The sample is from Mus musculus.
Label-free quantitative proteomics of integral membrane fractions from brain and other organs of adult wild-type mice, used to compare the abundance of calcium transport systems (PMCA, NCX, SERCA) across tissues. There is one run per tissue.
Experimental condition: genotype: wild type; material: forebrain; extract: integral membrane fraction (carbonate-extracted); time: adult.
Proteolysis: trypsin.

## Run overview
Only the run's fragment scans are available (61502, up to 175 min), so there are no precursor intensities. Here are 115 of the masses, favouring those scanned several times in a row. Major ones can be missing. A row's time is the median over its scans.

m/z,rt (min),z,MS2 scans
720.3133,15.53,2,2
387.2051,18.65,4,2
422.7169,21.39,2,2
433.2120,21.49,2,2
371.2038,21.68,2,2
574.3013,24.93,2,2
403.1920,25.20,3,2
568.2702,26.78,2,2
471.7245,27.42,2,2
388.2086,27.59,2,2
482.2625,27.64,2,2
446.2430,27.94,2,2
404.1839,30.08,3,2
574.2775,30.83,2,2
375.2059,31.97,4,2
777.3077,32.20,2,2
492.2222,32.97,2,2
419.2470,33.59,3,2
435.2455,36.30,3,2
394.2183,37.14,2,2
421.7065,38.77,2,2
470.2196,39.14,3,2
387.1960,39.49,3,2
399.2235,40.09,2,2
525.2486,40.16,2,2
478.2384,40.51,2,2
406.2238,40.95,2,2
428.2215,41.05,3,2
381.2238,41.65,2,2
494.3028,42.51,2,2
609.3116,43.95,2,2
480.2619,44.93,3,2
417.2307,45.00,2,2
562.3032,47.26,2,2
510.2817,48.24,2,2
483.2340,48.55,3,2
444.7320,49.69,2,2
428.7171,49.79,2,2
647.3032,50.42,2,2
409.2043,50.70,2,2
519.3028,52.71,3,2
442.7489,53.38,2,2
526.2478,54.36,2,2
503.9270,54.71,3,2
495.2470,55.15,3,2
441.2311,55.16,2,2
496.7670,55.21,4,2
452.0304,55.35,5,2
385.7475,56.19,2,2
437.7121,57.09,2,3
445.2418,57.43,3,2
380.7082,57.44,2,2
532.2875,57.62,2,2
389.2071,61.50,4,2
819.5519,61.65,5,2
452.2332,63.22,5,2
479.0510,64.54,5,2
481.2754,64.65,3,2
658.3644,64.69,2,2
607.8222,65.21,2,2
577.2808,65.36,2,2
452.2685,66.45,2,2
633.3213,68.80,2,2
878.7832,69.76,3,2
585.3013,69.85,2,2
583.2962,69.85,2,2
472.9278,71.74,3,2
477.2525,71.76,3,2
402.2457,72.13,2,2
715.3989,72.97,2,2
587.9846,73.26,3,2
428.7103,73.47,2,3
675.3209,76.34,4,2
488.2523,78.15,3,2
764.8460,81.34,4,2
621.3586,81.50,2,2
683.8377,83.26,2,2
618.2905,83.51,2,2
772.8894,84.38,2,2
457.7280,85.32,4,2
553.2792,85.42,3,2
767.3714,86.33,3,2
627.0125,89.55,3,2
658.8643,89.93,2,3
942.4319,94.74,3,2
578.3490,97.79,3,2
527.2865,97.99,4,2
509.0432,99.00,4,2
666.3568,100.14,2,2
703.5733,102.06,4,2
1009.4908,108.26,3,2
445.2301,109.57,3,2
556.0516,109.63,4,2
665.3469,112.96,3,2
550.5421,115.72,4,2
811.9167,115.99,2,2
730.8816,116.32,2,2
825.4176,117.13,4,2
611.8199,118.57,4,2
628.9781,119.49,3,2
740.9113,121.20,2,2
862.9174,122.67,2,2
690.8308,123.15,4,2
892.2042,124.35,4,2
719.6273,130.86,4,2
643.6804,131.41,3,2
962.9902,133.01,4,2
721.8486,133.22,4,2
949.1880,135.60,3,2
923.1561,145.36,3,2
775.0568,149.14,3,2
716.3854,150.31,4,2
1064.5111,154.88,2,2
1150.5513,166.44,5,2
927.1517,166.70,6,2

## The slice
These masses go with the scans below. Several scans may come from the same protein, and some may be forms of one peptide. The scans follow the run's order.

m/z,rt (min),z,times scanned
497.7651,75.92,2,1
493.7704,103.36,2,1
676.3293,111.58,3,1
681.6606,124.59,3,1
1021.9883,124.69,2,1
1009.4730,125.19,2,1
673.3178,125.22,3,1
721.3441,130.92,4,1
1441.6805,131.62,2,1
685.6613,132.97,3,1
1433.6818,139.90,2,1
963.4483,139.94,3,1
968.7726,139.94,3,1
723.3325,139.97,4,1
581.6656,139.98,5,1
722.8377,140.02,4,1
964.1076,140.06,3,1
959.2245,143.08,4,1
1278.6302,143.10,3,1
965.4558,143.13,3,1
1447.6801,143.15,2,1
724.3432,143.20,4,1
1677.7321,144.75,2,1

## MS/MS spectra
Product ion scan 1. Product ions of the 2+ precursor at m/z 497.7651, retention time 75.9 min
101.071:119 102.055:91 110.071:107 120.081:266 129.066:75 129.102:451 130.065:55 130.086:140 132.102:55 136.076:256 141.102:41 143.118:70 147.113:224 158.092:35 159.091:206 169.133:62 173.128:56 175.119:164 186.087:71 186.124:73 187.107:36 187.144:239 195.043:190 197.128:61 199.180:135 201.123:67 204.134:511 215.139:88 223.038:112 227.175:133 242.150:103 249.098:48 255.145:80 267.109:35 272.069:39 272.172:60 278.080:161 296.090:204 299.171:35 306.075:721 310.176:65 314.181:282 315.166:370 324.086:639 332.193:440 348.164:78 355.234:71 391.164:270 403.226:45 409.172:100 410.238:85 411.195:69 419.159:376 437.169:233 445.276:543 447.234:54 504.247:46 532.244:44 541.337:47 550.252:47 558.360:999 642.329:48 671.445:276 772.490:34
Ions assigned:
147.113 → y1 +K
204.134 → y2 +G
332.193 → y3 +Q
445.276 → y4 +L
558.360 → y5 +L
671.445 → y6 +I
772.490 → y7 +T
223.038 → b2 +C[Trioxidation]A
324.086 → b3 +T
437.169 → b4 +I
550.252 → b5 +L
129.102 → y1-H2O
130.086 → y1-NH3
186.124 → y2-H2O
187.107 → y2-NH3
314.181 → y3-H2O
315.166 → y3-NH3
541.337 → y5-NH3
306.075 → b3-H2O
419.159 → b4-H2O
532.244 → b5-H2O
195.043 → a2
296.090 → a3
409.172 → a4
158.092 → internal QG-CO
186.087 → internal QG
187.144 → internal TI-CO
197.128 → internal TI-H2O
199.180 → internal IL-CO
215.139 → internal TI
227.175 → internal IL
242.150 → internal LQ
299.171 → internal LQG
355.234 → internal LLQ
101.071 → immonium Q
Rank 1: C[Trioxidation]ATILLQGK
Probability correct: 0.85
Protein: Sodium/potassium-transporting ATPase subunit alpha-3 (Atp1a3, Q6PIC6)

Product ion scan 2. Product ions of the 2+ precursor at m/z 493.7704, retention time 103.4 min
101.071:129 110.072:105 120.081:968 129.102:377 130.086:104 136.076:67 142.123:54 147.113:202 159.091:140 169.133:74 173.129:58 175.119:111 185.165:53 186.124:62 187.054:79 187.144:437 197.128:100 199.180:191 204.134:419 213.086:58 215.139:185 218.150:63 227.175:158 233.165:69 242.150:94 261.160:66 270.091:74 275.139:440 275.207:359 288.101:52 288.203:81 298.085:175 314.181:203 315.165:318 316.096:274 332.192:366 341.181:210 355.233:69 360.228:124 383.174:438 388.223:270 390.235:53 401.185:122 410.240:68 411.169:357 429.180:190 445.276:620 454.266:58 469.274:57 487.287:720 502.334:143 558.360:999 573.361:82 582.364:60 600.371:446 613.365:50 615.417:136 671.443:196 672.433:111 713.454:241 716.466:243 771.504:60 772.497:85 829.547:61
Against scan 1, this peptide measures about 7.99 Da lighter. Recurring here: that scan's y1, y2, y3, y4, y5, y6 and y7. Shifted by that mass: that scan's b3 to 316.096, b4 to 429.180.
Ions assigned:
147.113 → y1 +K
204.134 → y2 +G
332.192 → y3 +Q
445.276 → y4 +L
558.360 → y5 +L
671.443 → y6 +I
772.497 → y7 +T
316.096 → b3 +C[Pyro-carbamidomethyl]AT
429.180 → b4 +I
129.102 → y1-H2O
130.086 → y1-NH3
186.124 → y2-H2O
314.181 → y3-H2O
315.165 → y3-NH3
298.085 → b3-H2O
411.169 → b4-H2O
187.054 → a2
288.101 → a3
401.185 → a4
355.233 → internal LLQ
101.071 → immonium Q
Rank 1: C[Pyro-carbamidomethyl]ATILLQGK
Probability correct: 0.75
Protein: Sodium/potassium-transporting ATPase subunit alpha-3 (Atp1a3, Q6PIC6), if the peptide is right

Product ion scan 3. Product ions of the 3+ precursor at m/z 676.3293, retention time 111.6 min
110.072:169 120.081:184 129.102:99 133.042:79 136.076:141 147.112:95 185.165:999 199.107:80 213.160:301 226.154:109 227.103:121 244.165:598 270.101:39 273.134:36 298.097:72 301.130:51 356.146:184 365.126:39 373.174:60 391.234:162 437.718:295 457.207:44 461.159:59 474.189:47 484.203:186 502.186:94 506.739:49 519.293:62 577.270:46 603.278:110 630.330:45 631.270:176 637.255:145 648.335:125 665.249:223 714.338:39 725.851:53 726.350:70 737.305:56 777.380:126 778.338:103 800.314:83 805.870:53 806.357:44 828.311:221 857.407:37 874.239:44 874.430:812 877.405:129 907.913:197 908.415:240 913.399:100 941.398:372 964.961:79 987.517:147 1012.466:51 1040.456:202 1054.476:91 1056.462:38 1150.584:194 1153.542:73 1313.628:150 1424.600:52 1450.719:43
Ions assigned:
147.112 → y1 +K
244.165 → y2 +P
391.234 → y3 +F
519.293 → y4 +Q
648.335 → y5 +E
777.380 → y6 +E
874.430 → y7 +P
437.718 → y7^2+
987.517 → y8 +L
1150.584 → y9 +Y
1313.628 → y10 +Y
1450.719 → y11 +H
725.851 → y11^2+
805.870 → y12^2+ +C[Carbamidomethyl]
907.913 → y14^2+ +GF
213.160 → b2 +VL
577.270 → b5 +GFC[Carbamidomethyl]
714.338 → b6 +H
877.405 → b7 +Y
1040.456 → b8 +Y
1153.542 → b9 +L
129.102 → y1-H2O
226.154 → y2-H2O
630.330 → y5-H2O
857.407 → y7-NH3
185.165 → a2
1012.466 → a8
199.107 → internal PE-CO
227.103 → internal PE
270.101 → internal C[Carbamidomethyl]H-CO
273.134 → internal HY-CO
298.097 → internal C[Carbamidomethyl]H
301.130 → internal HY
356.146 → internal PEE
365.126 → internal GFC[Carbamidomethyl]
461.159 → internal C[Carbamidomethyl]HY
484.203 → internal PEEQ
502.186 → internal GFC[Carbamidomethyl]H
631.270 → internal PEEQF
110.072 → immonium H
120.081 → immonium F
133.042 → immonium C(cam)
136.076 → immonium Y
726.350 → y11^2+ iso1
908.415 → y14^2+ iso1
Rank 1: VLGFC[Carbamidomethyl]HYYLPEEQFPK
Probability correct: 0.99
Protein: Sodium/potassium-transporting ATPase subunit alpha-3 (Atp1a3, Q6PIC6)

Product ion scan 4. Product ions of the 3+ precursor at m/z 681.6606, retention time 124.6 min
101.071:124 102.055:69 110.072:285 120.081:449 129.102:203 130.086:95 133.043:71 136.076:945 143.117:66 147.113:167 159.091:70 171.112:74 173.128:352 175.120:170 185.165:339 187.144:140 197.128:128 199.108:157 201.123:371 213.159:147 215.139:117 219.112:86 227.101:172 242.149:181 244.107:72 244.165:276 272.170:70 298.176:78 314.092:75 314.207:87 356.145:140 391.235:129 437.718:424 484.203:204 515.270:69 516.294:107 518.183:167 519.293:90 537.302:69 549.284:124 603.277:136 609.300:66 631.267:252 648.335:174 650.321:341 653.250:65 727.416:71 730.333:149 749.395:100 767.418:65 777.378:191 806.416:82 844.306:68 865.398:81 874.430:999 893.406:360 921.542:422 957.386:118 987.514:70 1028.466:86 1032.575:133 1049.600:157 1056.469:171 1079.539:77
Against scan 3, the neutral mass is about 15.99 Da heavier. Recurring here: that scan's y2, y3, y4, y5, y6, y7, y7^2+ and y8. Shifted by that mass: that scan's b6 to 730.333, b8 to 1056.469.
Ions assigned:
147.113 → y1 +K
244.165 → y2 +P
391.235 → y3 +F
519.293 → y4 +Q
648.335 → y5 +E
777.378 → y6 +E
874.430 → y7 +P
437.718 → y7^2+
987.514 → y8 +L
213.159 → b2 +VL
730.333 → b6
1056.469 → b8 +YY
129.102 → y1-H2O
130.086 → y1-NH3
185.165 → a2
1028.466 → a8
143.117 → internal LG-CO
171.112 → internal LG
199.108 → internal PE-CO
227.101 → internal PE
314.092 → internal C[Carbamidomethyl]H[Oxidation]
356.145 → internal PEE
484.203 → internal PEEQ
518.183 → internal GFC[Carbamidomethyl]H[Oxidation]
101.071 → immonium Q
102.055 → immonium E
110.072 → immonium H
120.081 → immonium F
133.043 → immonium C(cam)
136.076 → immonium Y
Rank 1: VLGFC[Carbamidomethyl]H[Oxidation]YYLPEEQFPK
Probability correct: 0.70
Protein: Sodium/potassium-transporting ATPase subunit alpha-3 (Atp1a3, Q6PIC6), if the peptide is right

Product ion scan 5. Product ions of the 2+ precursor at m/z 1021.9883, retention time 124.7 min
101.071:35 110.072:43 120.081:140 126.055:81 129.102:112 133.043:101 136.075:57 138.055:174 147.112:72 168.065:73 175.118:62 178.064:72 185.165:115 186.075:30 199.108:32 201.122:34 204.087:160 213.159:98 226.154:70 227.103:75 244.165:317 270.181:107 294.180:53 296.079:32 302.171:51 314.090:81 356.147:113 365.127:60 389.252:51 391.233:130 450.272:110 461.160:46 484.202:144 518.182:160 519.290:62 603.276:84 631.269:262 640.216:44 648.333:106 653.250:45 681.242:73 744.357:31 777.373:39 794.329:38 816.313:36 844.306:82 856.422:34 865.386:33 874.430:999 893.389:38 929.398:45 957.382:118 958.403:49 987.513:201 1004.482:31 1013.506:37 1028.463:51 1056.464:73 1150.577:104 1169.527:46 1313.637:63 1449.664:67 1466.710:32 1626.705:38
Against scan 3, this peptide measures about 16.00 Da heavier. Recurring here: that scan's y3, y4, y5, y6, y7, y8, y9 and y10. Moved by the same mass: scan 3's b7 to 893.389, b8 to 1056.464.
Ions assigned:
147.112 → y1 +K
244.165 → y2 +P
391.233 → y3 +F
519.290 → y4 +Q
648.333 → y5 +E
777.373 → y6 +E
874.430 → y7 +P
987.513 → y8 +L
1150.577 → y9 +Y
1313.637 → y10 +Y
213.159 → b2 +VL
270.181 → b3 +G
893.389 → b7
1056.464 → b8 +Y
129.102 → y1-H2O
226.154 → y2-H2O
856.422 → y7-H2O
1449.664 → y11-NH3
185.165 → a2
1028.463 → a8
199.108 → internal PE-CO
227.103 → internal PE
314.090 → internal C[Carbamidomethyl]H[Oxidation]
356.147 → internal PEE
365.127 → internal GFC[Carbamidomethyl]
461.160 → internal FC[Carbamidomethyl]H[Oxidation]
484.202 → internal PEEQ
518.182 → internal GFC[Carbamidomethyl]H[Oxidation]
631.269 → internal PEEQF
640.216 → internal C[Carbamidomethyl]H[Oxidation]YY
101.071 → immonium Q
110.072 → immonium H
120.081 → immonium F
133.043 → immonium C(cam)
136.075 → immonium Y
Rank 1: VLGFC[Carbamidomethyl]H[Oxidation]YYLPEEQFPK
Probability correct: 0.75
Protein: Sodium/potassium-transporting ATPase subunit alpha-3 (Atp1a3, Q6PIC6), if the peptide is right

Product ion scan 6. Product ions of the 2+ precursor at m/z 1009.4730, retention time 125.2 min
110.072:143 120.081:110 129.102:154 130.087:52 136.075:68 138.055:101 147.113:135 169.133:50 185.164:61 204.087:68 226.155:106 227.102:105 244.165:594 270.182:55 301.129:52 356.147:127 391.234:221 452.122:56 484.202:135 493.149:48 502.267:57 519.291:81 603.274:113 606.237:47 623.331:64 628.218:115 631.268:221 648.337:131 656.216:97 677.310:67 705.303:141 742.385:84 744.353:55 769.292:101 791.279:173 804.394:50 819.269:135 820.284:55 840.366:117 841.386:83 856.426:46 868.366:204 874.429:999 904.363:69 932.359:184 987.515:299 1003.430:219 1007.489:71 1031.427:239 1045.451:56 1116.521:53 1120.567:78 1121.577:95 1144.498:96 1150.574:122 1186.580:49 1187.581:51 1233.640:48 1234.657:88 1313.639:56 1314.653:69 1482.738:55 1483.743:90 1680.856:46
Compared with scan 3, the neutral mass is about 9.03 Da lighter. Shared peaks include that scan's y2, y3, y4, y5, y7, y8, y9 and y10. Moved by the same mass: scan 3's b6 to 705.303, b7 to 868.366, b8 to 1031.427.
Ions assigned:
147.113 → y1 +K
244.165 → y2 +P
391.234 → y3 +F
519.291 → y4 +Q
648.337 → y5 +E
874.429 → y7 +PE
987.515 → y8 +L
1150.574 → y9 +Y
1313.639 → y10 +Y
270.182 → b3 +VLG
705.303 → b6 +FC[Trioxidation]H
868.366 → b7 +Y
1031.427 → b8 +Y
129.102 → y1-H2O
130.087 → y1-NH3
226.155 → y2-H2O
502.267 → y4-NH3
856.426 → y7-H2O
185.164 → a2
677.310 → a6
840.366 → a7
1003.430 → a8
227.102 → internal PE
301.129 → internal HY
356.147 → internal PEE
452.122 → internal C[Trioxidation]HY
484.202 → internal PEEQ
493.149 → internal GFC[Trioxidation]H
631.268 → internal PEEQF
110.072 → immonium H
120.081 → immonium F
136.075 → immonium Y
1314.653 → y10 iso1
Rank 1: VLGFC[Trioxidation]HYYLPEEQFPK
Probability correct: 0.85
Protein: Sodium/potassium-transporting ATPase subunit alpha-3 (Atp1a3, Q6PIC6)

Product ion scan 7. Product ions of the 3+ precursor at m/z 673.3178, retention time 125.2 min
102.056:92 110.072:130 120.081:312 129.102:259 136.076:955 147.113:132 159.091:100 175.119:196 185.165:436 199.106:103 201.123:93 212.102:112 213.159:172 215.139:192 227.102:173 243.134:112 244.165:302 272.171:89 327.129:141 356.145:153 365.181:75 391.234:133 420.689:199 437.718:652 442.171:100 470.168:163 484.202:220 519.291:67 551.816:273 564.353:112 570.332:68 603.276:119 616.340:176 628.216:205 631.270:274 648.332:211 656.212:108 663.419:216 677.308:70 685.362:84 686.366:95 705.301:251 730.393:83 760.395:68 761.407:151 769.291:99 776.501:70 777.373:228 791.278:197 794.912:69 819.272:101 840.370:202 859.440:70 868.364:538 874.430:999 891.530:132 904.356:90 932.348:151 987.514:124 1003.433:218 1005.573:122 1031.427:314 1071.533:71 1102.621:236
Same neutral mass as scan 6, at another charge and at about the same time. Shared peaks include that scan's b8, y1, y2, y3, y4, y5, y7 and y8.
Ions assigned:
147.113 → y1 +K
244.165 → y2 +P
391.234 → y3 +F
519.291 → y4 +Q
648.332 → y5 +E
777.373 → y6 +E
874.430 → y7 +P
437.718 → y7^2+
987.514 → y8 +L
213.159 → b2 +VL
705.301 → b6
868.364 → b7 +Y
1031.427 → b8 +Y
129.102 → y1-H2O
185.165 → a2
677.308 → a6
840.370 → a7
1003.433 → a8
199.106 → internal PE-CO
227.102 → internal PE
356.145 → internal PEE
484.202 → internal PEEQ
631.270 → internal PEEQF
102.056 → immonium E
110.072 → immonium H
120.081 → immonium F
136.076 → immonium Y
Rank 1: VLGFC[Trioxidation]HYYLPEEQFPK
Probability correct: 0.85
Protein: Sodium/potassium-transporting ATPase subunit alpha-3 (Atp1a3, Q6PIC6)

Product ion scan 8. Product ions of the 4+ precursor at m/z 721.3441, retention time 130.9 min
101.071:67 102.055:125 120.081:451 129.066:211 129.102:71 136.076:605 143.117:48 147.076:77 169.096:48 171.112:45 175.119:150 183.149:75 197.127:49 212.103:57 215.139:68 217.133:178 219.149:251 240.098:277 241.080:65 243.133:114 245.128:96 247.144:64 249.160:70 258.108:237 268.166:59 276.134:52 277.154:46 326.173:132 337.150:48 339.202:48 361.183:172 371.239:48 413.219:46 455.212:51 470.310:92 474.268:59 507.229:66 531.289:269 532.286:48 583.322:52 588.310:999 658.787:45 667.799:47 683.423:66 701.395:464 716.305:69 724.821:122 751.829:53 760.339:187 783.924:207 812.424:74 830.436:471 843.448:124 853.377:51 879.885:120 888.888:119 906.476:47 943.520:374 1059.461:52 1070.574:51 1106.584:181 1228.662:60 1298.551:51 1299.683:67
Ions assigned:
175.119 → y1 +R
361.183 → y3 +GE
474.268 → y4 +L
531.289 → y5 +G
588.310 → y6 +G
701.395 → y7 +L
830.436 → y8 +E
943.520 → y9 +L
1106.584 → y10 +Y
258.108 → b2 +EQ
658.787 → b11^2+
853.377 → b14^2+ +FQN
888.888 → b15^2+ +A
812.424 → y8-H2O
240.098 → b2-H2O
241.080 → b2-NH3
337.150 → b3-H2O
1298.551 → b11-H2O
879.885 → b15-H2O^2+
102.055 → a1
143.117 → internal LG-CO
171.112 → internal LG
215.139 → internal LE-CO
243.133 → internal LE
249.160 → internal YL-CO
276.134 → internal FQ
277.154 → internal YL
326.173 → internal PLD
339.202 → internal QPL
455.212 → internal PLDE
101.071 → immonium Q
120.081 → immonium F
136.076 → immonium Y
Rank 1: EQPLDEEM[Oxidation]KEAFQNAYLELGGLGER
Probability correct: 0.99
Protein: Sodium/potassium-transporting ATPase subunit alpha-3 (Atp1a3, Q6PIC6)

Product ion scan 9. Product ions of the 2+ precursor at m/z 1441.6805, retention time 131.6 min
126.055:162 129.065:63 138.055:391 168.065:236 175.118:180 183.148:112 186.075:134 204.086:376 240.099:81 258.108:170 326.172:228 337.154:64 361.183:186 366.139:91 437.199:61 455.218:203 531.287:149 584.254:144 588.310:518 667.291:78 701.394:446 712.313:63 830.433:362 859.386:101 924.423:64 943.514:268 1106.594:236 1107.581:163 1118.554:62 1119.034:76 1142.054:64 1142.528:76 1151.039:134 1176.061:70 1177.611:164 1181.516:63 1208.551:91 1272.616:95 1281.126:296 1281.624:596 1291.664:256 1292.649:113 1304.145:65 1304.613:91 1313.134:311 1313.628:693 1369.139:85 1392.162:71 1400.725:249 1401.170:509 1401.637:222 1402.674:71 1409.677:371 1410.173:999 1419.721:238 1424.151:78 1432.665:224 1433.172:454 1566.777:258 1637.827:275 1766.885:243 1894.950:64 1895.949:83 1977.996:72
The same neutral mass as scan 8, at another charge. The peaks in common include that scan's y1, y3, y5, y6, y7, y8, y9 and y10.
Ions assigned:
175.118 → y1 +R
361.183 → y3 +GE
531.287 → y5 +GL
588.310 → y6 +G
701.394 → y7 +L
830.433 → y8 +E
943.514 → y9 +L
1106.594 → y10 +Y
1177.611 → y11 +A
1291.664 → y12 +N
1419.721 → y13 +Q
1566.777 → y14 +F
1637.827 → y15 +A
1766.885 → y16 +E
1894.950 → y17 +K
1313.134 → y23^2+
258.108 → b2 +EQ
712.313 → b6
1402.674 → y13-NH3
1977.996 → y18-CH4SO
1281.126 → y23-CH4SO^2+
1304.613 → y23-NH3^2+
240.099 → b2-H2O
337.154 → b3-H2O
1409.677 → prec-CH4SO^2+
1432.665 → prec-H2O^2+
1433.172 → prec-NH3^2+
326.172 → internal PLD
584.254 → internal PLDEE
1281.624 → y23-CH4SO^2+ iso1
1313.628 → y23^2+ iso1
1410.173 → prec-CH4SO^2+ iso1
1895.949 → y17 iso1
Rank 1: EQPLDEEM[Oxidation]KEAFQNAYLELGGLGER
Probability correct: 0.99
Protein: Sodium/potassium-transporting ATPase subunit alpha-3 (Atp1a3, Q6PIC6)

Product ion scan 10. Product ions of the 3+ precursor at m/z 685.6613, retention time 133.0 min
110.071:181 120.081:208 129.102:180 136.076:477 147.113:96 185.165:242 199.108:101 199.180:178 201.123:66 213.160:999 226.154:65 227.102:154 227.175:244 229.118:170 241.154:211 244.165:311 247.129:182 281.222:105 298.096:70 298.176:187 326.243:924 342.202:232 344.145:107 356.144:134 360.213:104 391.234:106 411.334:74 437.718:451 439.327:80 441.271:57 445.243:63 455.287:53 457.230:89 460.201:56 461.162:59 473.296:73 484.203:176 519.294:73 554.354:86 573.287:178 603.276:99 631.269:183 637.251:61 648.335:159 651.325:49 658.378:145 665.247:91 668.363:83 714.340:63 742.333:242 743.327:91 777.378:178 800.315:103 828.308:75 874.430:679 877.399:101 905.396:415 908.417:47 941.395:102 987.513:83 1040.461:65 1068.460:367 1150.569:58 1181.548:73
Compared with scan 3, the neutral mass is about 28.00 Da heavier. The peaks in common include scan 3's y3, y4, y5, y6, y7, y7^2+, y8 and y9. Shifted by that mass: that scan's b2 to 241.154, b6 to 742.333, b7 to 905.396, b8 to 1068.460, b9 to 1181.548.
Ions assigned:
147.113 → y1 +K
244.165 → y2 +P
391.234 → y3 +F
519.294 → y4 +Q
648.335 → y5 +E
777.378 → y6 +E
874.430 → y7 +P
437.718 → y7^2+
987.513 → y8 +L
1150.569 → y9 +Y
241.154 → b2 +[Formyl]-VL
298.176 → b3 +G
445.243 → b4 +F
742.333 → b6 +C[Carbamidomethyl]H
905.396 → b7 +Y
1068.460 → b8 +Y
1181.548 → b9 +L
129.102 → y1-H2O
226.154 → y2-H2O
213.160 → a2
714.340 → a6
877.399 → a7
1040.461 → a8
199.108 → internal PE-CO
227.102 → internal PE
298.096 → internal C[Carbamidomethyl]H
356.144 → internal PEE
461.162 → internal C[Carbamidomethyl]HY
484.203 → internal PEEQ
631.269 → internal PEEQF
110.071 → immonium H
120.081 → immonium F
136.076 → immonium Y
Rank 1: [Formyl]-VLGFC[Carbamidomethyl]HYYLPEEQFPK
Probability correct: 0.85
Protein: Sodium/potassium-transporting ATPase subunit alpha-3 (Atp1a3, Q6PIC6)

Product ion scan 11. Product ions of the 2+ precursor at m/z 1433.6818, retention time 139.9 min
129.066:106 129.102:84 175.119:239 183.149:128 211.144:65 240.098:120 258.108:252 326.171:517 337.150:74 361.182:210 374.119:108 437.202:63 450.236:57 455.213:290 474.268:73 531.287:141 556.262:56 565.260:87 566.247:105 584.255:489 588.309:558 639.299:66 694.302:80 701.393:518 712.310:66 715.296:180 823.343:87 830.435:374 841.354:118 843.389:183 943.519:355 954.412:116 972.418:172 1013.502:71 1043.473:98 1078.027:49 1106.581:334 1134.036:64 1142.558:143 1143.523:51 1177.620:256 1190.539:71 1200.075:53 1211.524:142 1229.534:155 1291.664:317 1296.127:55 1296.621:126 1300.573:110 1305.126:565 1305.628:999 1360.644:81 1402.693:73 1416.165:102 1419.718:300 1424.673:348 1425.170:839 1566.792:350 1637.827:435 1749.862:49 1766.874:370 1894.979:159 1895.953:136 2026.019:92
Compared with scan 9, this peptide measures about 16.00 Da lighter. The peaks in common include scan 9's y10, y11, y12, y13, y14, y15, y16 and y17. Moved by the same mass, divided by the ion's charge: scan 9's y23^2+ to 1305.126.
Ions assigned:
175.119 → y1 +R
361.182 → y3 +GE
474.268 → y4 +L
531.287 → y5 +G
588.309 → y6 +G
701.393 → y7 +L
830.435 → y8 +E
943.519 → y9 +L
1106.581 → y10 +Y
1177.620 → y11 +A
1291.664 → y12 +N
1419.718 → y13 +Q
1566.792 → y14 +F
1637.827 → y15 +A
1766.874 → y16 +E
1894.979 → y17 +K
2026.019 → y18 +M
1013.502 → y18^2+
1078.027 → y19^2+ +E
1142.558 → y20^2+ +E
1305.126 → y23^2+ +PLD
258.108 → b2 +EQ
712.310 → b6
841.354 → b7 +E
1229.534 → b10 +MKE
1300.573 → b11 +A
1402.693 → y13-NH3
1134.036 → y20-NH3^2+
1296.127 → y23-H2O^2+
1296.621 → y23-NH3^2+
1360.644 → y24-NH3^2+
240.098 → b2-H2O
337.150 → b3-H2O
450.236 → b4-H2O
565.260 → b5-H2O
566.247 → b5-NH3
694.302 → b6-H2O
823.343 → b7-H2O
1211.524 → b10-H2O
1424.673 → prec-H2O^2+
1425.170 → prec-NH3^2+
183.149 → internal PL-CO
211.144 → internal PL
326.171 → internal PLD
374.119 → internal DEE
455.213 → internal PLDE
584.255 → internal PLDEE
715.296 → internal PLDEEM
1305.628 → y23^2+ iso1
Rank 1: EQPLDEEMKEAFQNAYLELGGLGER
Probability correct: 0.99
Protein: Sodium/potassium-transporting ATPase subunit alpha-3 (Atp1a3, Q6PIC6)

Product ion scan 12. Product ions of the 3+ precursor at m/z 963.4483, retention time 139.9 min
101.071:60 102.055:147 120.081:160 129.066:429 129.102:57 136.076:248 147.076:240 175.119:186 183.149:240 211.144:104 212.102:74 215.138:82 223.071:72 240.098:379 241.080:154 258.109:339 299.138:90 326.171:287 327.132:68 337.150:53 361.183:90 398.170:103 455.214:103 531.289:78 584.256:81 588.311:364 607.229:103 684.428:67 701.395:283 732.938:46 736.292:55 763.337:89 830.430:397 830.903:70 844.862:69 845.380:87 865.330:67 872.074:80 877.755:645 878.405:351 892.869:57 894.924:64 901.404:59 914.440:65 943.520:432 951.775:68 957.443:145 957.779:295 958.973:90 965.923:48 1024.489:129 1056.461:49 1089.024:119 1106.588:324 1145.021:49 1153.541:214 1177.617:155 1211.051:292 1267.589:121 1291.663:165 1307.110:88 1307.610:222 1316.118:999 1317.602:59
Compared with scan 11, this peptide measures about 21.97 Da heavier. Recurring here: that scan's y5, y6, y7, y8, y9, y10, y11 and y12. Moved by the same mass, divided by the ion's charge: that scan's y18^2+ to 1024.489, y19^2+ to 1089.024, y20^2+ to 1153.541, y23^2+ to 1316.118.
Ions assigned:
175.119 → y1 +R
361.183 → y3 +GE
531.289 → y5 +GL
588.311 → y6 +G
701.395 → y7 +L
830.430 → y8 +E
943.520 → y9 +L
1106.588 → y10 +Y
1177.617 → y11 +A
1291.663 → y12 +N
894.924 → y16^2+
958.973 → y17^2+ +K
1024.489 → y18^2+ +M
1089.024 → y19^2+ +E
1153.541 → y20^2+ +E
1211.051 → y21^2+ +D
1267.589 → y22^2+ +L
1316.118 → y23^2+ +P
877.755 → y23^3+
258.109 → b2 +EQ
1145.021 → y20-NH3^2+
1307.110 → y23-H2O^2+
1307.610 → y23-NH3^2+
240.098 → b2-H2O
241.080 → b2-NH3
337.150 → b3-H2O
102.055 → a1
957.443 → prec-H2O^3+
957.779 → prec-NH3^3+
183.149 → internal PL-CO
211.144 → internal PL
223.071 → internal E[Cation:Na]A
326.171 → internal PLD
455.214 → internal PLDE
584.256 → internal PLDEE
101.071 → immonium Q
120.081 → immonium F
136.076 → immonium Y
Rank 1: EQPLDEEMKEAFQNAYLELGGLGER, carrying a sodium ion in place of a proton (+21.982 Da) at an undetermined site
Probability correct: 0.90
Protein: Sodium/potassium-transporting ATPase subunit alpha-3 (Atp1a3, Q6PIC6)

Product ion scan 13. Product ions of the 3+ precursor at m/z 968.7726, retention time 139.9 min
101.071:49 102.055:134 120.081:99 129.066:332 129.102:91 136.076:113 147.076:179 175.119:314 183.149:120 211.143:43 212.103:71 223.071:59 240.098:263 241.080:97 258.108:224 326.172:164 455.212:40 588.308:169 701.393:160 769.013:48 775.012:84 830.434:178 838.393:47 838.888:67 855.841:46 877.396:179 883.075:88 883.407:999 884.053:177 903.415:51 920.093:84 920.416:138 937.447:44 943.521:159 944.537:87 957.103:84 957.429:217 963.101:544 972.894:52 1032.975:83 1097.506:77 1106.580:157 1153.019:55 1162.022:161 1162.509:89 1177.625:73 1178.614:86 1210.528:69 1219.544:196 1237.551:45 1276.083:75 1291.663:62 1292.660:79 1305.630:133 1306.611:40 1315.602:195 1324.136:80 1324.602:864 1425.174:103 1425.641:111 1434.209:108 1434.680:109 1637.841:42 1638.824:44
Ions assigned:
175.119 → y1 +R
588.308 → y6
701.393 → y7 +L
830.434 → y8 +E
943.521 → y9 +L
1106.580 → y10 +Y
1177.625 → y11 +A
1291.663 → y12 +N
1637.841 → y15 +AFQ
883.075 → y23^3+
258.108 → b2 +EQ
1153.019 → y20-NH3^2+
1210.528 → y21-NH3^2+
1315.602 → y23-NH3^2+
240.098 → b2-H2O
241.080 → b2-NH3
855.841 → b14-NH3^2+
972.894 → b16-NH3^2+
102.055 → a1
963.101 → prec-NH3^3+
326.172 → internal PLD
455.212 → internal PLDE
101.071 → immonium Q
120.081 → immonium F
136.076 → immonium Y
1292.660 → y12 iso1
Rank 1: EQPLDEEMKEAFQNAYLELGGLGER, carrying a calcium ion in place of two protons (+37.947 Da) at an undetermined site
Probability correct: 0.40
Protein: Sodium/potassium-transporting ATPase subunit alpha-3 (Atp1a3, Q6PIC6), if the peptide is right

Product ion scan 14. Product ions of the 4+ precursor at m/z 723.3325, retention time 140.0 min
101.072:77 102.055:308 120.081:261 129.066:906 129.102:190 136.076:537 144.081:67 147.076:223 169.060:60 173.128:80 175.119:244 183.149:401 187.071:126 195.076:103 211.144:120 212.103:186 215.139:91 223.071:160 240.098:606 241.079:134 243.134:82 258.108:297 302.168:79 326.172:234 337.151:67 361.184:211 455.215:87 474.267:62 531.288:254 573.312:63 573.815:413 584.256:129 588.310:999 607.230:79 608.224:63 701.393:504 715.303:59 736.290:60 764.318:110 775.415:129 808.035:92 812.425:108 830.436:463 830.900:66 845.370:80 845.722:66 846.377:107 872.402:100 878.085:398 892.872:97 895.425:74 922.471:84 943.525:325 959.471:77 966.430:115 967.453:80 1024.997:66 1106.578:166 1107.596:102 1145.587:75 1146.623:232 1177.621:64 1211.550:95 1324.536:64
Relative to scan 11, this peptide measures about 23.95 Da heavier. Recurring here: that scan's y4, y5, y6, y7, y8, y9, y10 and y11. Moved by the same mass: that scan's b11 to 1324.536.
Ions assigned:
175.119 → y1 +R
361.184 → y3 +GE
474.267 → y4 +L
531.288 → y5 +G
588.310 → y6 +G
701.393 → y7 +L
830.436 → y8 +E
943.525 → y9 +L
1106.578 → y10 +Y
1177.621 → y11 +A
258.108 → b2 +EQ
607.230 → b5 +PLD[Cation:Al]
1324.536 → b11
892.872 → b15^2+
812.425 → y8-H2O
240.098 → b2-H2O
241.079 → b2-NH3
337.151 → b3-H2O
102.055 → a1
169.060 → internal GE-H2O
183.149 → internal PL-CO
187.071 → internal GE
211.144 → internal PL
215.139 → internal LE-CO
243.134 → internal LE
101.072 → immonium Q
120.081 → immonium F
136.076 → immonium Y
Rank 1: EQPLDEEMKEAFQNAYLELGGLGER plus an aluminium ion in place of three protons (+23.958 Da), site not determined
Probability correct: 0.90
Protein: Sodium/potassium-transporting ATPase subunit alpha-3 (Atp1a3, Q6PIC6)

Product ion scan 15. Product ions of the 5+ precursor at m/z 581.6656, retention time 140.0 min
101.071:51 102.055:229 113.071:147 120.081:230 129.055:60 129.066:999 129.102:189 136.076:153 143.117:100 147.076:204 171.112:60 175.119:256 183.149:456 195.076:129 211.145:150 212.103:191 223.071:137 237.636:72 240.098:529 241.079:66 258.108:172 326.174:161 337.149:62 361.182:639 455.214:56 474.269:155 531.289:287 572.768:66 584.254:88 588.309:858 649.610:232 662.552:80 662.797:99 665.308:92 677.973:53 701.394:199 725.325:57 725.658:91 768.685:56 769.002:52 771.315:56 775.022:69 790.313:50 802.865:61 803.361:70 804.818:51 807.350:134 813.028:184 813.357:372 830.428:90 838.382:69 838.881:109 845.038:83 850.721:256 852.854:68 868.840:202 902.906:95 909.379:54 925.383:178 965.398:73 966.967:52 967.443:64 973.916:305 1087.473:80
Relative to scan 11, the neutral mass is about 37.94 Da heavier. The peaks in common include that scan's b2, y1, y3, y4, y5, y6 and y7.
Ions assigned:
175.119 → y1 +R
361.182 → y3 +GE
474.269 → y4 +L
237.636 → y4^2+
531.289 → y5 +G
588.309 → y6 +G
701.394 → y7 +L
572.768 → y10^2+ +YLE[Cation:Ca]
665.308 → y12^2+ +NA
802.865 → y14^2+ +FQ
838.382 → y15^2+ +A
902.906 → y16^2+ +E
966.967 → y17^2+ +K
813.028 → y21^3+
850.721 → y22^3+ +L
258.108 → b2 +EQ
240.098 → b2-H2O
241.079 → b2-NH3
337.149 → b3-H2O
102.055 → a1
143.117 → internal LG-CO
171.112 → internal LG
183.149 → internal PL-CO
211.145 → internal PL
455.214 → internal PLDE
584.254 → internal PLDEE
101.071 → immonium Q
120.081 → immonium F
136.076 → immonium Y
803.361 → y14^2+ iso1
813.357 → y21^3+ iso1
838.881 → y15^2+ iso1
Rank 1: EQPLDEEMKEAFQNAYLELGGLGER with a calcium ion in place of two protons (+37.947 Da); the site is not settled
Probability correct: 0.90
Protein: Sodium/potassium-transporting ATPase subunit alpha-3 (Atp1a3, Q6PIC6)

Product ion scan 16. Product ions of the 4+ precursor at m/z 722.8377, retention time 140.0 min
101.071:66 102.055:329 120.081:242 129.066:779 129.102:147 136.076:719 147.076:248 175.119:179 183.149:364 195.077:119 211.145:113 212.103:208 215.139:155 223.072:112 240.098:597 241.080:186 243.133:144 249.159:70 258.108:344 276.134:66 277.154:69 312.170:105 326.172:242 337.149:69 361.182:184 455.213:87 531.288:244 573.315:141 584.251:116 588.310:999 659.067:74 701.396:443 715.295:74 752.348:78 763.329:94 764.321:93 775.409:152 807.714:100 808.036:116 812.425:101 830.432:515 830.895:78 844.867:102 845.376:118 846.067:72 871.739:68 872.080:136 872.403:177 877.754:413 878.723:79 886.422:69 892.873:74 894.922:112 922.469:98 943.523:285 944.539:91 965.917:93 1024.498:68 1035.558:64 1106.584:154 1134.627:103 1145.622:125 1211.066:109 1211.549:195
Same neutral mass as scan 12, at another charge and at about the same time. Recurring here: scan 12's y7, y8, y9, y10, y16^2+, y18^2+, y21^2+ and y23^3+.
Ions assigned:
175.119 → y1 +R
361.182 → y3 +GE
531.288 → y5 +GL
588.310 → y6 +G
701.396 → y7 +L
830.432 → y8 +E
943.523 → y9 +L
1106.584 → y10 +Y
894.922 → y16^2+
1024.498 → y18^2+ +MK
1211.066 → y21^2+ +DEE
807.714 → y21^3+
877.754 → y23^3+ +PL
258.108 → b2 +EQ
812.425 → y8-H2O
886.422 → y16-NH3^2+
240.098 → b2-H2O
241.080 → b2-NH3
337.149 → b3-H2O
102.055 → a1
183.149 → internal PL-CO
211.145 → internal PL
215.139 → internal LE-CO
243.133 → internal LE
249.159 → internal YL-CO
276.134 → internal FQ
277.154 → internal YL
326.172 → internal PLD
455.213 → internal PLDE
715.295 → internal PLDEEM
101.071 → immonium Q
120.081 → immonium F
136.076 → immonium Y
Rank 1: EQPLDEEMKEAFQNAYLELGGLGER with a sodium ion in place of a proton (+21.982 Da) (unlocalised)
Probability correct: 0.90
Protein: Sodium/potassium-transporting ATPase subunit alpha-3 (Atp1a3, Q6PIC6)

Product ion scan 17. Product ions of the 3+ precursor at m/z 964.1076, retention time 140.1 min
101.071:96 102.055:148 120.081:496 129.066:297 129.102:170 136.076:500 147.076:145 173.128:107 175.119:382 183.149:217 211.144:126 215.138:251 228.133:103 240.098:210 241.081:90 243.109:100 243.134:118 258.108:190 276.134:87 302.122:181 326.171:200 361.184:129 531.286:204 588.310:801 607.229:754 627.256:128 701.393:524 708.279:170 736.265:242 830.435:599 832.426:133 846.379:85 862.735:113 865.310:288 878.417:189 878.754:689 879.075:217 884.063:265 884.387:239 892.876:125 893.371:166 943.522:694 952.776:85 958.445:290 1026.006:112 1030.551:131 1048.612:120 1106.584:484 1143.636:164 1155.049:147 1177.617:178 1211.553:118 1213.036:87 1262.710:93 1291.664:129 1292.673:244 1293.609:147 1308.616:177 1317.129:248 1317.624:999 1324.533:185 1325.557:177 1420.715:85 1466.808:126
The same neutral mass as scan 14, in a different charge state and at about the same time. Recurring here: scan 14's y3, y5, y6, y7, y8, y9, y10 and y11.
Ions assigned:
175.119 → y1 +R
361.184 → y3 +GE
531.286 → y5 +GL
588.310 → y6 +G
701.393 → y7 +L
830.435 → y8 +E
943.522 → y9 +L
1106.584 → y10 +Y
1177.617 → y11 +A
1291.664 → y12 +N
1317.129 → y23^2+
258.108 → b2 +EQ
607.229 → b5 +PLD[Cation:Al]
736.265 → b6 +E
865.310 → b7 +E
627.256 → b10^2+ +MKE
1324.533 → b11 +A
892.876 → b15^2+
1308.616 → y23-NH3^2+
240.098 → b2-H2O
241.081 → b2-NH3
102.055 → a1
708.279 → a6
958.445 → prec-NH3^3+
183.149 → internal PL-CO
211.144 → internal PL
215.138 → internal LE-CO
228.133 → internal LGG
243.109 → internal QN
243.134 → internal LE
276.134 → internal FQ
101.071 → immonium Q
120.081 → immonium F
136.076 → immonium Y
893.371 → b15^2+ iso1
Rank 1: EQPLDEEMKEAFQNAYLELGGLGER, carrying an aluminium ion in place of three protons (+23.958 Da) at an undetermined site
Probability correct: 0.90
Protein: Sodium/potassium-transporting ATPase subunit alpha-3 (Atp1a3, Q6PIC6)

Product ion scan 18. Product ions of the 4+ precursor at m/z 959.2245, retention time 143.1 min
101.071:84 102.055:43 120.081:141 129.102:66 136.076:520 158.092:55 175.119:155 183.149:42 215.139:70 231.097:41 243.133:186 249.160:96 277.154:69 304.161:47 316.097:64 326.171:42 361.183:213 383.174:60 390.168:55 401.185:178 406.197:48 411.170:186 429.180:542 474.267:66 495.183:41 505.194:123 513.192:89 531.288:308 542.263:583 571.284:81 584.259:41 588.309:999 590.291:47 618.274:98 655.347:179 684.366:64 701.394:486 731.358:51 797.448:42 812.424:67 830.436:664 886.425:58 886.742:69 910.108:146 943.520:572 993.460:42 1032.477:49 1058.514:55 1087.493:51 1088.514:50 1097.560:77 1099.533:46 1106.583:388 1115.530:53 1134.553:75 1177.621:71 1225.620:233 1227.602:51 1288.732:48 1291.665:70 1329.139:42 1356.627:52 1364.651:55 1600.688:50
Relative to scan 11, this peptide measures about 967.52 Da heavier. The peaks in common include scan 11's y5, y6, y7, y8, y9, y10, y11 and y12. Shifted by that mass: that scan's b2 to 1225.620 (b11 here).
Ions assigned:
175.119 → y1 +R
304.161 → y2 +E
361.183 → y3 +G
474.267 → y4 +L
531.288 → y5 +G
588.309 → y6 +G
701.394 → y7 +L
830.436 → y8 +E
943.520 → y9 +L
1106.583 → y10 +Y
1177.621 → y11 +A
1291.665 → y12 +N
316.097 → b3 +C[Pyro-carbamidomethyl]AT
429.180 → b4 +I
542.263 → b5 +L
655.347 → b6 +L
1097.560 → b10
1225.620 → b11 +Q
1134.553 → b20^2+
1329.139 → b23^2+ +FQN
886.425 → b23^3+
1364.651 → b24^2+ +A
910.108 → b24^3+
158.092 → y1-NH3
571.284 → y6-NH3
684.366 → y7-NH3
812.424 → y8-H2O
411.170 → b4-H2O
401.185 → a4
215.139 → internal TI
243.133 → internal LE
249.160 → internal YL-CO
277.154 → internal YL
326.171 → internal PLD
406.197 → internal YLE
584.259 → internal PLDEE
101.071 → immonium Q
102.055 → immonium E
120.081 → immonium F
136.076 → immonium Y
Rank 1: C[Pyro-carbamidomethyl]ATILLQGKEQPLDEEMKEAFQNAYLELGGLGER
Probability correct: 0.70
Protein: Sodium/potassium-transporting ATPase subunit alpha-3 (Atp1a3, Q6PIC6), if the peptide is right

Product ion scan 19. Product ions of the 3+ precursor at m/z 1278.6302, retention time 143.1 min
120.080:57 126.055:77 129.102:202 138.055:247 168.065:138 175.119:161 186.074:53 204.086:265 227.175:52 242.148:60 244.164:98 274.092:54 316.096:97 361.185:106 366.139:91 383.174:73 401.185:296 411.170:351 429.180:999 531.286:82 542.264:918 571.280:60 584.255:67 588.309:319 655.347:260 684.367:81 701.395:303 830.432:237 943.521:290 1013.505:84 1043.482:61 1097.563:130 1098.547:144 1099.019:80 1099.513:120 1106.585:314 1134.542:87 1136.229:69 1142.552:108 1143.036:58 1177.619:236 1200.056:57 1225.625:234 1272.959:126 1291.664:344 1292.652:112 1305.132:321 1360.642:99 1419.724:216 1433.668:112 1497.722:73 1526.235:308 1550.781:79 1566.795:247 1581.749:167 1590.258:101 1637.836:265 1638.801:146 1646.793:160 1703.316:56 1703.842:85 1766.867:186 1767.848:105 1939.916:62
Compared with scan 11, the neutral mass is about 967.52 Da heavier. The peaks in common include scan 11's y12, y13, y14, y15, y16, y18^2+, y20^2+ and y23^2+. Shifted by that mass: that scan's b2 to 1225.625 (b11 here).
Ions assigned:
175.119 → y1 +R
361.185 → y3 +GE
531.286 → y5 +GL
588.309 → y6 +G
701.395 → y7 +L
830.432 → y8 +E
943.521 → y9 +L
1106.585 → y10 +Y
1177.619 → y11 +A
1291.664 → y12 +N
1419.724 → y13 +Q
1566.795 → y14 +F
1637.836 → y15 +A
1766.867 → y16 +E
1013.505 → y18^2+ +MK
1142.552 → y20^2+ +EE
1200.056 → y21^2+ +D
1305.132 → y23^2+ +PL
1433.668 → y25^2+ +EQ
1497.722 → y26^2+ +K
1526.235 → y27^2+ +G
1590.258 → y28^2+ +Q
1646.793 → y29^2+ +L
316.096 → b3 +C[Pyro-carbamidomethyl]AT
429.180 → b4 +I
542.264 → b5 +L
655.347 → b6 +L
1097.563 → b10
1225.625 → b11 +Q
1550.781 → b14 +PLD
1939.916 → b17 +EEM
1099.019 → b19^2+ +KE
1134.542 → b20^2+ +A
571.280 → y6-NH3
684.367 → y7-NH3
1360.642 → y24-NH3^2+
1581.749 → y28-NH3^2+
411.170 → b4-H2O
401.185 → a4
1272.959 → prec-NH3^3+
227.175 → internal IL
242.148 → internal LQ
584.255 → internal PLDEE
120.080 → immonium F
1099.513 → b19^2+ iso1
Rank 1: C[Pyro-carbamidomethyl]ATILLQGKEQPLDEEMKEAFQNAYLELGGLGER
Probability correct: 0.70
Protein: Sodium/potassium-transporting ATPase subunit alpha-3 (Atp1a3, Q6PIC6), if the peptide is right

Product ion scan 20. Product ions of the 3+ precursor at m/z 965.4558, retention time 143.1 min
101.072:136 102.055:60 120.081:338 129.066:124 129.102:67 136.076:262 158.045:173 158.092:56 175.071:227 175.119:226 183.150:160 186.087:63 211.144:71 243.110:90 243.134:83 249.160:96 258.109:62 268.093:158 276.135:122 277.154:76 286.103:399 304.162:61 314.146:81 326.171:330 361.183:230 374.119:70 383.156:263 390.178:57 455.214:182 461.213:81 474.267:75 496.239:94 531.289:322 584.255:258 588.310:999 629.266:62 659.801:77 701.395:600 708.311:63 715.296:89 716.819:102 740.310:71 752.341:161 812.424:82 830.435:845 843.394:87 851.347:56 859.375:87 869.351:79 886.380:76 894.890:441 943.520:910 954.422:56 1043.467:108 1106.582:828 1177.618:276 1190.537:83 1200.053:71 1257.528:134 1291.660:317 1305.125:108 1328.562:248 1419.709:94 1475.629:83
Against scan 11, this peptide measures about 28.00 Da heavier. Recurring here: that scan's y7, y8, y9, y10, y11, y12, y13 and y23^2+. Moved by the same mass: scan 11's b2 to 286.103, b6 to 740.310, b7 to 869.351, b10 to 1257.528, b11 to 1328.562.
Ions assigned:
175.119 → y1 +R
304.162 → y2 +E
361.183 → y3 +G
474.267 → y4 +L
531.289 → y5 +G
588.310 → y6 +G
701.395 → y7 +L
830.435 → y8 +E
943.520 → y9 +L
1106.582 → y10 +Y
1177.618 → y11 +A
1291.660 → y12 +N
1419.709 → y13 +Q
1200.053 → y21^2+
1305.125 → y23^2+ +PL
158.045 → b1 +[Formyl]-E
286.103 → b2 +Q
383.156 → b3 +P
496.239 → b4 +L
740.310 → b6 +DE
869.351 → b7 +E
1257.528 → b10 +MKE
629.266 → b10^2+
1328.562 → b11 +A
1475.629 → b12 +F
859.375 → b14^2+ +QN
894.890 → b15^2+ +A
158.092 → y1-NH3
812.424 → y8-H2O
268.093 → b2-H2O
851.347 → b7-H2O
886.380 → b15-NH3^2+
258.109 → a2
183.150 → internal PL-CO
186.087 → internal NA
211.144 → internal PL
243.110 → internal QN
243.134 → internal LE
249.160 → internal YL-CO
276.135 → internal FQ
277.154 → internal YL
314.146 → internal QNA
326.171 → internal PLD
374.119 → internal DEE
390.178 → internal FQN
455.214 → internal PLDE
461.213 → internal AFQN
584.255 → internal PLDEE
715.296 → internal PLDEEM
101.072 → immonium Q
102.055 → immonium E
120.081 → immonium F
136.076 → immonium Y
Rank 1: [Formyl]-EQPLDEEMKEAFQNAYLELGGLGER
Probability correct: 0.90
Protein: Sodium/potassium-transporting ATPase subunit alpha-3 (Atp1a3, Q6PIC6)

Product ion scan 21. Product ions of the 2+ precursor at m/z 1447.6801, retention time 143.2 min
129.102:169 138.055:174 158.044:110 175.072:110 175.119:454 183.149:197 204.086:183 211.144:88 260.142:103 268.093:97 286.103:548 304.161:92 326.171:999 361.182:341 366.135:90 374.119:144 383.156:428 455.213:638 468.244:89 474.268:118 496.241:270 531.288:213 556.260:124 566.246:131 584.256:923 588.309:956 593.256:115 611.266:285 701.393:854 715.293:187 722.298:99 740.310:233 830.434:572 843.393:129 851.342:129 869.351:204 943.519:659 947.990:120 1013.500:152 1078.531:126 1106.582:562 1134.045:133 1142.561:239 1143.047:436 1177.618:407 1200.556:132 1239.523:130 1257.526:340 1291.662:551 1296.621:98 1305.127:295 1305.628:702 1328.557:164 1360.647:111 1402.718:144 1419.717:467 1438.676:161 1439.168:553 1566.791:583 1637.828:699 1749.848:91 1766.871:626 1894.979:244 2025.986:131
The same neutral mass as scan 20, in a different charge state and at about the same time. Recurring here: scan 20's y7, y8, y9, y10, y11, y12, y13 and y23^2+.
Ions assigned:
175.119 → y1 +R
304.161 → y2 +E
361.182 → y3 +G
474.268 → y4 +L
531.288 → y5 +G
588.309 → y6 +G
701.393 → y7 +L
830.434 → y8 +E
943.519 → y9 +L
1106.582 → y10 +Y
1177.618 → y11 +A
1291.662 → y12 +N
1419.717 → y13 +Q
1566.791 → y14 +F
1637.828 → y15 +A
1766.871 → y16 +E
1894.979 → y17 +K
947.990 → y17^2+
2025.986 → y18 +M
1013.500 → y18^2+
1305.127 → y23^2+
158.044 → b1 +[Formyl]-E
286.103 → b2 +Q
383.156 → b3 +P
496.241 → b4 +L
611.266 → b5 +D
740.310 → b6 +E
869.351 → b7 +E
1257.526 → b10 +MKE
1328.557 → b11 +A
1749.848 → y16-NH3
1134.045 → y20-NH3^2+
1296.621 → y23-NH3^2+
268.093 → b2-H2O
593.256 → b5-H2O
722.298 → b6-H2O
851.342 → b7-H2O
1239.523 → b10-H2O
468.244 → a4
1438.676 → prec-H2O^2+
1439.168 → prec-NH3^2+
183.149 → internal PL-CO
211.144 → internal PL
260.142 → internal MK
326.171 → internal PLD
374.119 → internal DEE
455.213 → internal PLDE
584.256 → internal PLDEE
715.293 → internal PLDEEM
1305.628 → y23^2+ iso1
Rank 1: [Formyl]-EQPLDEEMKEAFQNAYLELGGLGER
Probability correct: 0.90
Protein: Sodium/potassium-transporting ATPase subunit alpha-3 (Atp1a3, Q6PIC6)

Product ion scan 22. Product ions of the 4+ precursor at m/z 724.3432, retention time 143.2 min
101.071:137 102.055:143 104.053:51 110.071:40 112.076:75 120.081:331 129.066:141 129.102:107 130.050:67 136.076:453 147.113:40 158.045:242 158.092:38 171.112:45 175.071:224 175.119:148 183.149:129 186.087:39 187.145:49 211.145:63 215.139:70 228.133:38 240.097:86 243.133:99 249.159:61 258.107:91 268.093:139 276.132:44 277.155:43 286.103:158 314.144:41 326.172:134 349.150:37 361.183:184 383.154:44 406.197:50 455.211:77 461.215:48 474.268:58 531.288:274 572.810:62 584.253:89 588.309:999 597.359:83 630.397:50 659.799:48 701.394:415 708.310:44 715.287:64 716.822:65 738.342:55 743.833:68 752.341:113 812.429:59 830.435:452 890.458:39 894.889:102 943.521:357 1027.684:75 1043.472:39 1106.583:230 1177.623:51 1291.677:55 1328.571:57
The same neutral mass as scan 20, in a different charge state and at about the same time. Shared peaks include scan 20's y4, y5, y6, y7, y8, y9, y10 and y11.
Ions assigned:
175.119 → y1 +R
361.183 → y3 +GE
474.268 → y4 +L
531.288 → y5 +G
588.309 → y6 +G
701.394 → y7 +L
830.435 → y8 +E
943.521 → y9 +L
1106.583 → y10 +Y
1177.623 → y11 +A
158.045 → b1 +[Formyl]-E
286.103 → b2 +Q
383.154 → b3 +P
1328.571 → b11
894.889 → b15^2+
158.092 → y1-NH3
812.429 → y8-H2O
268.093 → b2-H2O
130.050 → a1
258.107 → a2
171.112 → internal LG
183.149 → internal PL-CO
186.087 → internal NA
211.145 → internal PL
215.139 → internal LE-CO
228.133 → internal LGG
243.133 → internal LE
249.159 → internal YL-CO
276.132 → internal FQ
277.155 → internal YL
314.144 → internal QNA
326.172 → internal PLD
349.150 → internal NAY
406.197 → internal YLE
455.211 → internal PLDE
461.215 → internal AFQN
584.253 → internal PLDEE
101.071 → immonium Q
102.055 → immonium E
104.053 → immonium M
120.081 → immonium F
136.076 → immonium Y
Rank 1: [Formyl]-EQPLDEEMKEAFQNAYLELGGLGER
Probability correct: 0.85
Protein: Sodium/potassium-transporting ATPase subunit alpha-3 (Atp1a3, Q6PIC6)

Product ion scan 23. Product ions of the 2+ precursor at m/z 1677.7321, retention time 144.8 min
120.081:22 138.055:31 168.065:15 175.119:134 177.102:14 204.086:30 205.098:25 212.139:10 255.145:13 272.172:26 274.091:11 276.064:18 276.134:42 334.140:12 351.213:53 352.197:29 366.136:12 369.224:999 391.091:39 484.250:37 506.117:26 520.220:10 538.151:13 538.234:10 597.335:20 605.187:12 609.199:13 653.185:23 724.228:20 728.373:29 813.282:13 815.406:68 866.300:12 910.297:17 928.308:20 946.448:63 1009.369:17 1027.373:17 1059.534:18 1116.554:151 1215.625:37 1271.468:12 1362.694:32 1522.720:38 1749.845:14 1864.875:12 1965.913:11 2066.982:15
Ions assigned:
175.119 → y1 +R
272.172 → y2 +P
369.224 → y3 +P
484.250 → y4 +D
597.335 → y5 +I
728.373 → y6 +M
815.406 → y7 +S
946.448 → y8 +M
1059.534 → y9 +L
1116.554 → y10 +G
1215.625 → y11 +V
1362.694 → y12 +F
1522.720 → y13 +C[Carbamidomethyl]
1749.845 → y15 +NL
1864.875 → y16 +D
1965.913 → y17 +T
2066.982 → y18 +T
205.098 → b2 +GF
276.134 → b3 +A
538.234 → b5 +FD
813.282 → b7 +C[Carbamidomethyl]D
928.308 → b8 +D
1027.373 → b9 +V
255.145 → y2-NH3
351.213 → y3-H2O
352.197 → y3-NH3
520.220 → b5-H2O
910.297 → b8-H2O
1009.369 → b9-H2O
1271.468 → b11-NH3
177.102 → a2
276.064 → internal DC[Carbamidomethyl]
334.140 → internal AFD
391.091 → internal DC[Carbamidomethyl]D
506.117 → internal DC[Carbamidomethyl]DD
120.081 → immonium F
Rank 1: GFAFDC[Carbamidomethyl]DDVNFTTDNLC[Carbamidomethyl]FVGLMSMIDPPR
Probability correct: 0.99
Protein: Sodium/potassium-transporting ATPase subunit alpha-3 (Atp1a3, Q6PIC6)

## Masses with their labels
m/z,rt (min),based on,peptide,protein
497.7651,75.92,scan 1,C[Trioxidation]ATILLQGK,Atp1a3
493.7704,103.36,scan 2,C[Pyro-carbamidomethyl]ATILLQGK (uncertain),"Atp1a3, if the peptide is right"
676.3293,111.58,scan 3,VLGFC[Carbamidomethyl]HYYLPEEQFPK,Atp1a3
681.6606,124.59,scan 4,VLGFC[Carbamidomethyl]H[Oxidation]YYLPEEQFPK (uncertain),"Atp1a3, if the peptide is right"
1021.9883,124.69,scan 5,VLGFC[Carbamidomethyl]H[Oxidation]YYLPEEQFPK (uncertain),"Atp1a3, if the peptide is right"
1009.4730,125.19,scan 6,VLGFC[Trioxidation]HYYLPEEQFPK,Atp1a3
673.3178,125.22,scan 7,VLGFC[Trioxidation]HYYLPEEQFPK,Atp1a3
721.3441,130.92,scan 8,EQPLDEEM[Oxidation]KEAFQNAYLELGGLGER,Atp1a3
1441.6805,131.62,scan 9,EQPLDEEM[Oxidation]KEAFQNAYLELGGLGER,Atp1a3
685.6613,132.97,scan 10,[Formyl]-VLGFC[Carbamidomethyl]HYYLPEEQFPK,Atp1a3
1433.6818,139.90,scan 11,EQPLDEEMKEAFQNAYLELGGLGER,Atp1a3
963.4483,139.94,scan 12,EQPLDEEMKEAFQNAYLELGGLGER + a sodium ion in place of a proton (+21.982 Da) (site open),Atp1a3
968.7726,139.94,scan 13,"EQPLDEEMKEAFQNAYLELGGLGER plus a calcium ion in place of two protons (+37.947 Da), site not determined (only a guess)","Atp1a3, if the peptide is right"
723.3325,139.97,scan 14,EQPLDEEMKEAFQNAYLELGGLGER + an aluminium ion in place of three protons (+23.958 Da) (site open),Atp1a3
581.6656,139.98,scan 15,"EQPLDEEMKEAFQNAYLELGGLGER and a calcium ion in place of two protons (+37.947 Da), position not fixed by the fragments",Atp1a3
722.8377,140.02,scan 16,EQPLDEEMKEAFQNAYLELGGLGER with a sodium ion in place of a proton (+21.982 Da) (unlocalised),Atp1a3
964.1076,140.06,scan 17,EQPLDEEMKEAFQNAYLELGGLGER with an aluminium ion in place of three protons (+23.958 Da) (unlocalised),Atp1a3
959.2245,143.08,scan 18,C[Pyro-carbamidomethyl]ATILLQGKEQPLDEEMKEAFQNAYLELGGLGER (uncertain),"Atp1a3, if the peptide is right"
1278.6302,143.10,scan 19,C[Pyro-carbamidomethyl]ATILLQGKEQPLDEEMKEAFQNAYLELGGLGER (uncertain),"Atp1a3, if the peptide is right"
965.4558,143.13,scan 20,[Formyl]-EQPLDEEMKEAFQNAYLELGGLGER,Atp1a3
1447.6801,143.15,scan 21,[Formyl]-EQPLDEEMKEAFQNAYLELGGLGER,Atp1a3
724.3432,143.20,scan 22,[Formyl]-EQPLDEEMKEAFQNAYLELGGLGER,Atp1a3
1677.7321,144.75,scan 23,GFAFDC[Carbamidomethyl]DDVNFTTDNLC[Carbamidomethyl]FVGLMSMIDPPR,Atp1a3

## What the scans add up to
- Scans 1, 3, 6, 7, 8, 9, 10, 11, 12, 14, 15, 16, 17, 20, 21, 22 and 23: 4 peptides of Sodium/potassium-transporting ATPase subunit alpha-3 (Atp1a3, Q6PIC6). These scans cover residues 508-586 of its 1013 residues. Scans 2, 4, 5, 13, 18 and 19 may belong here too.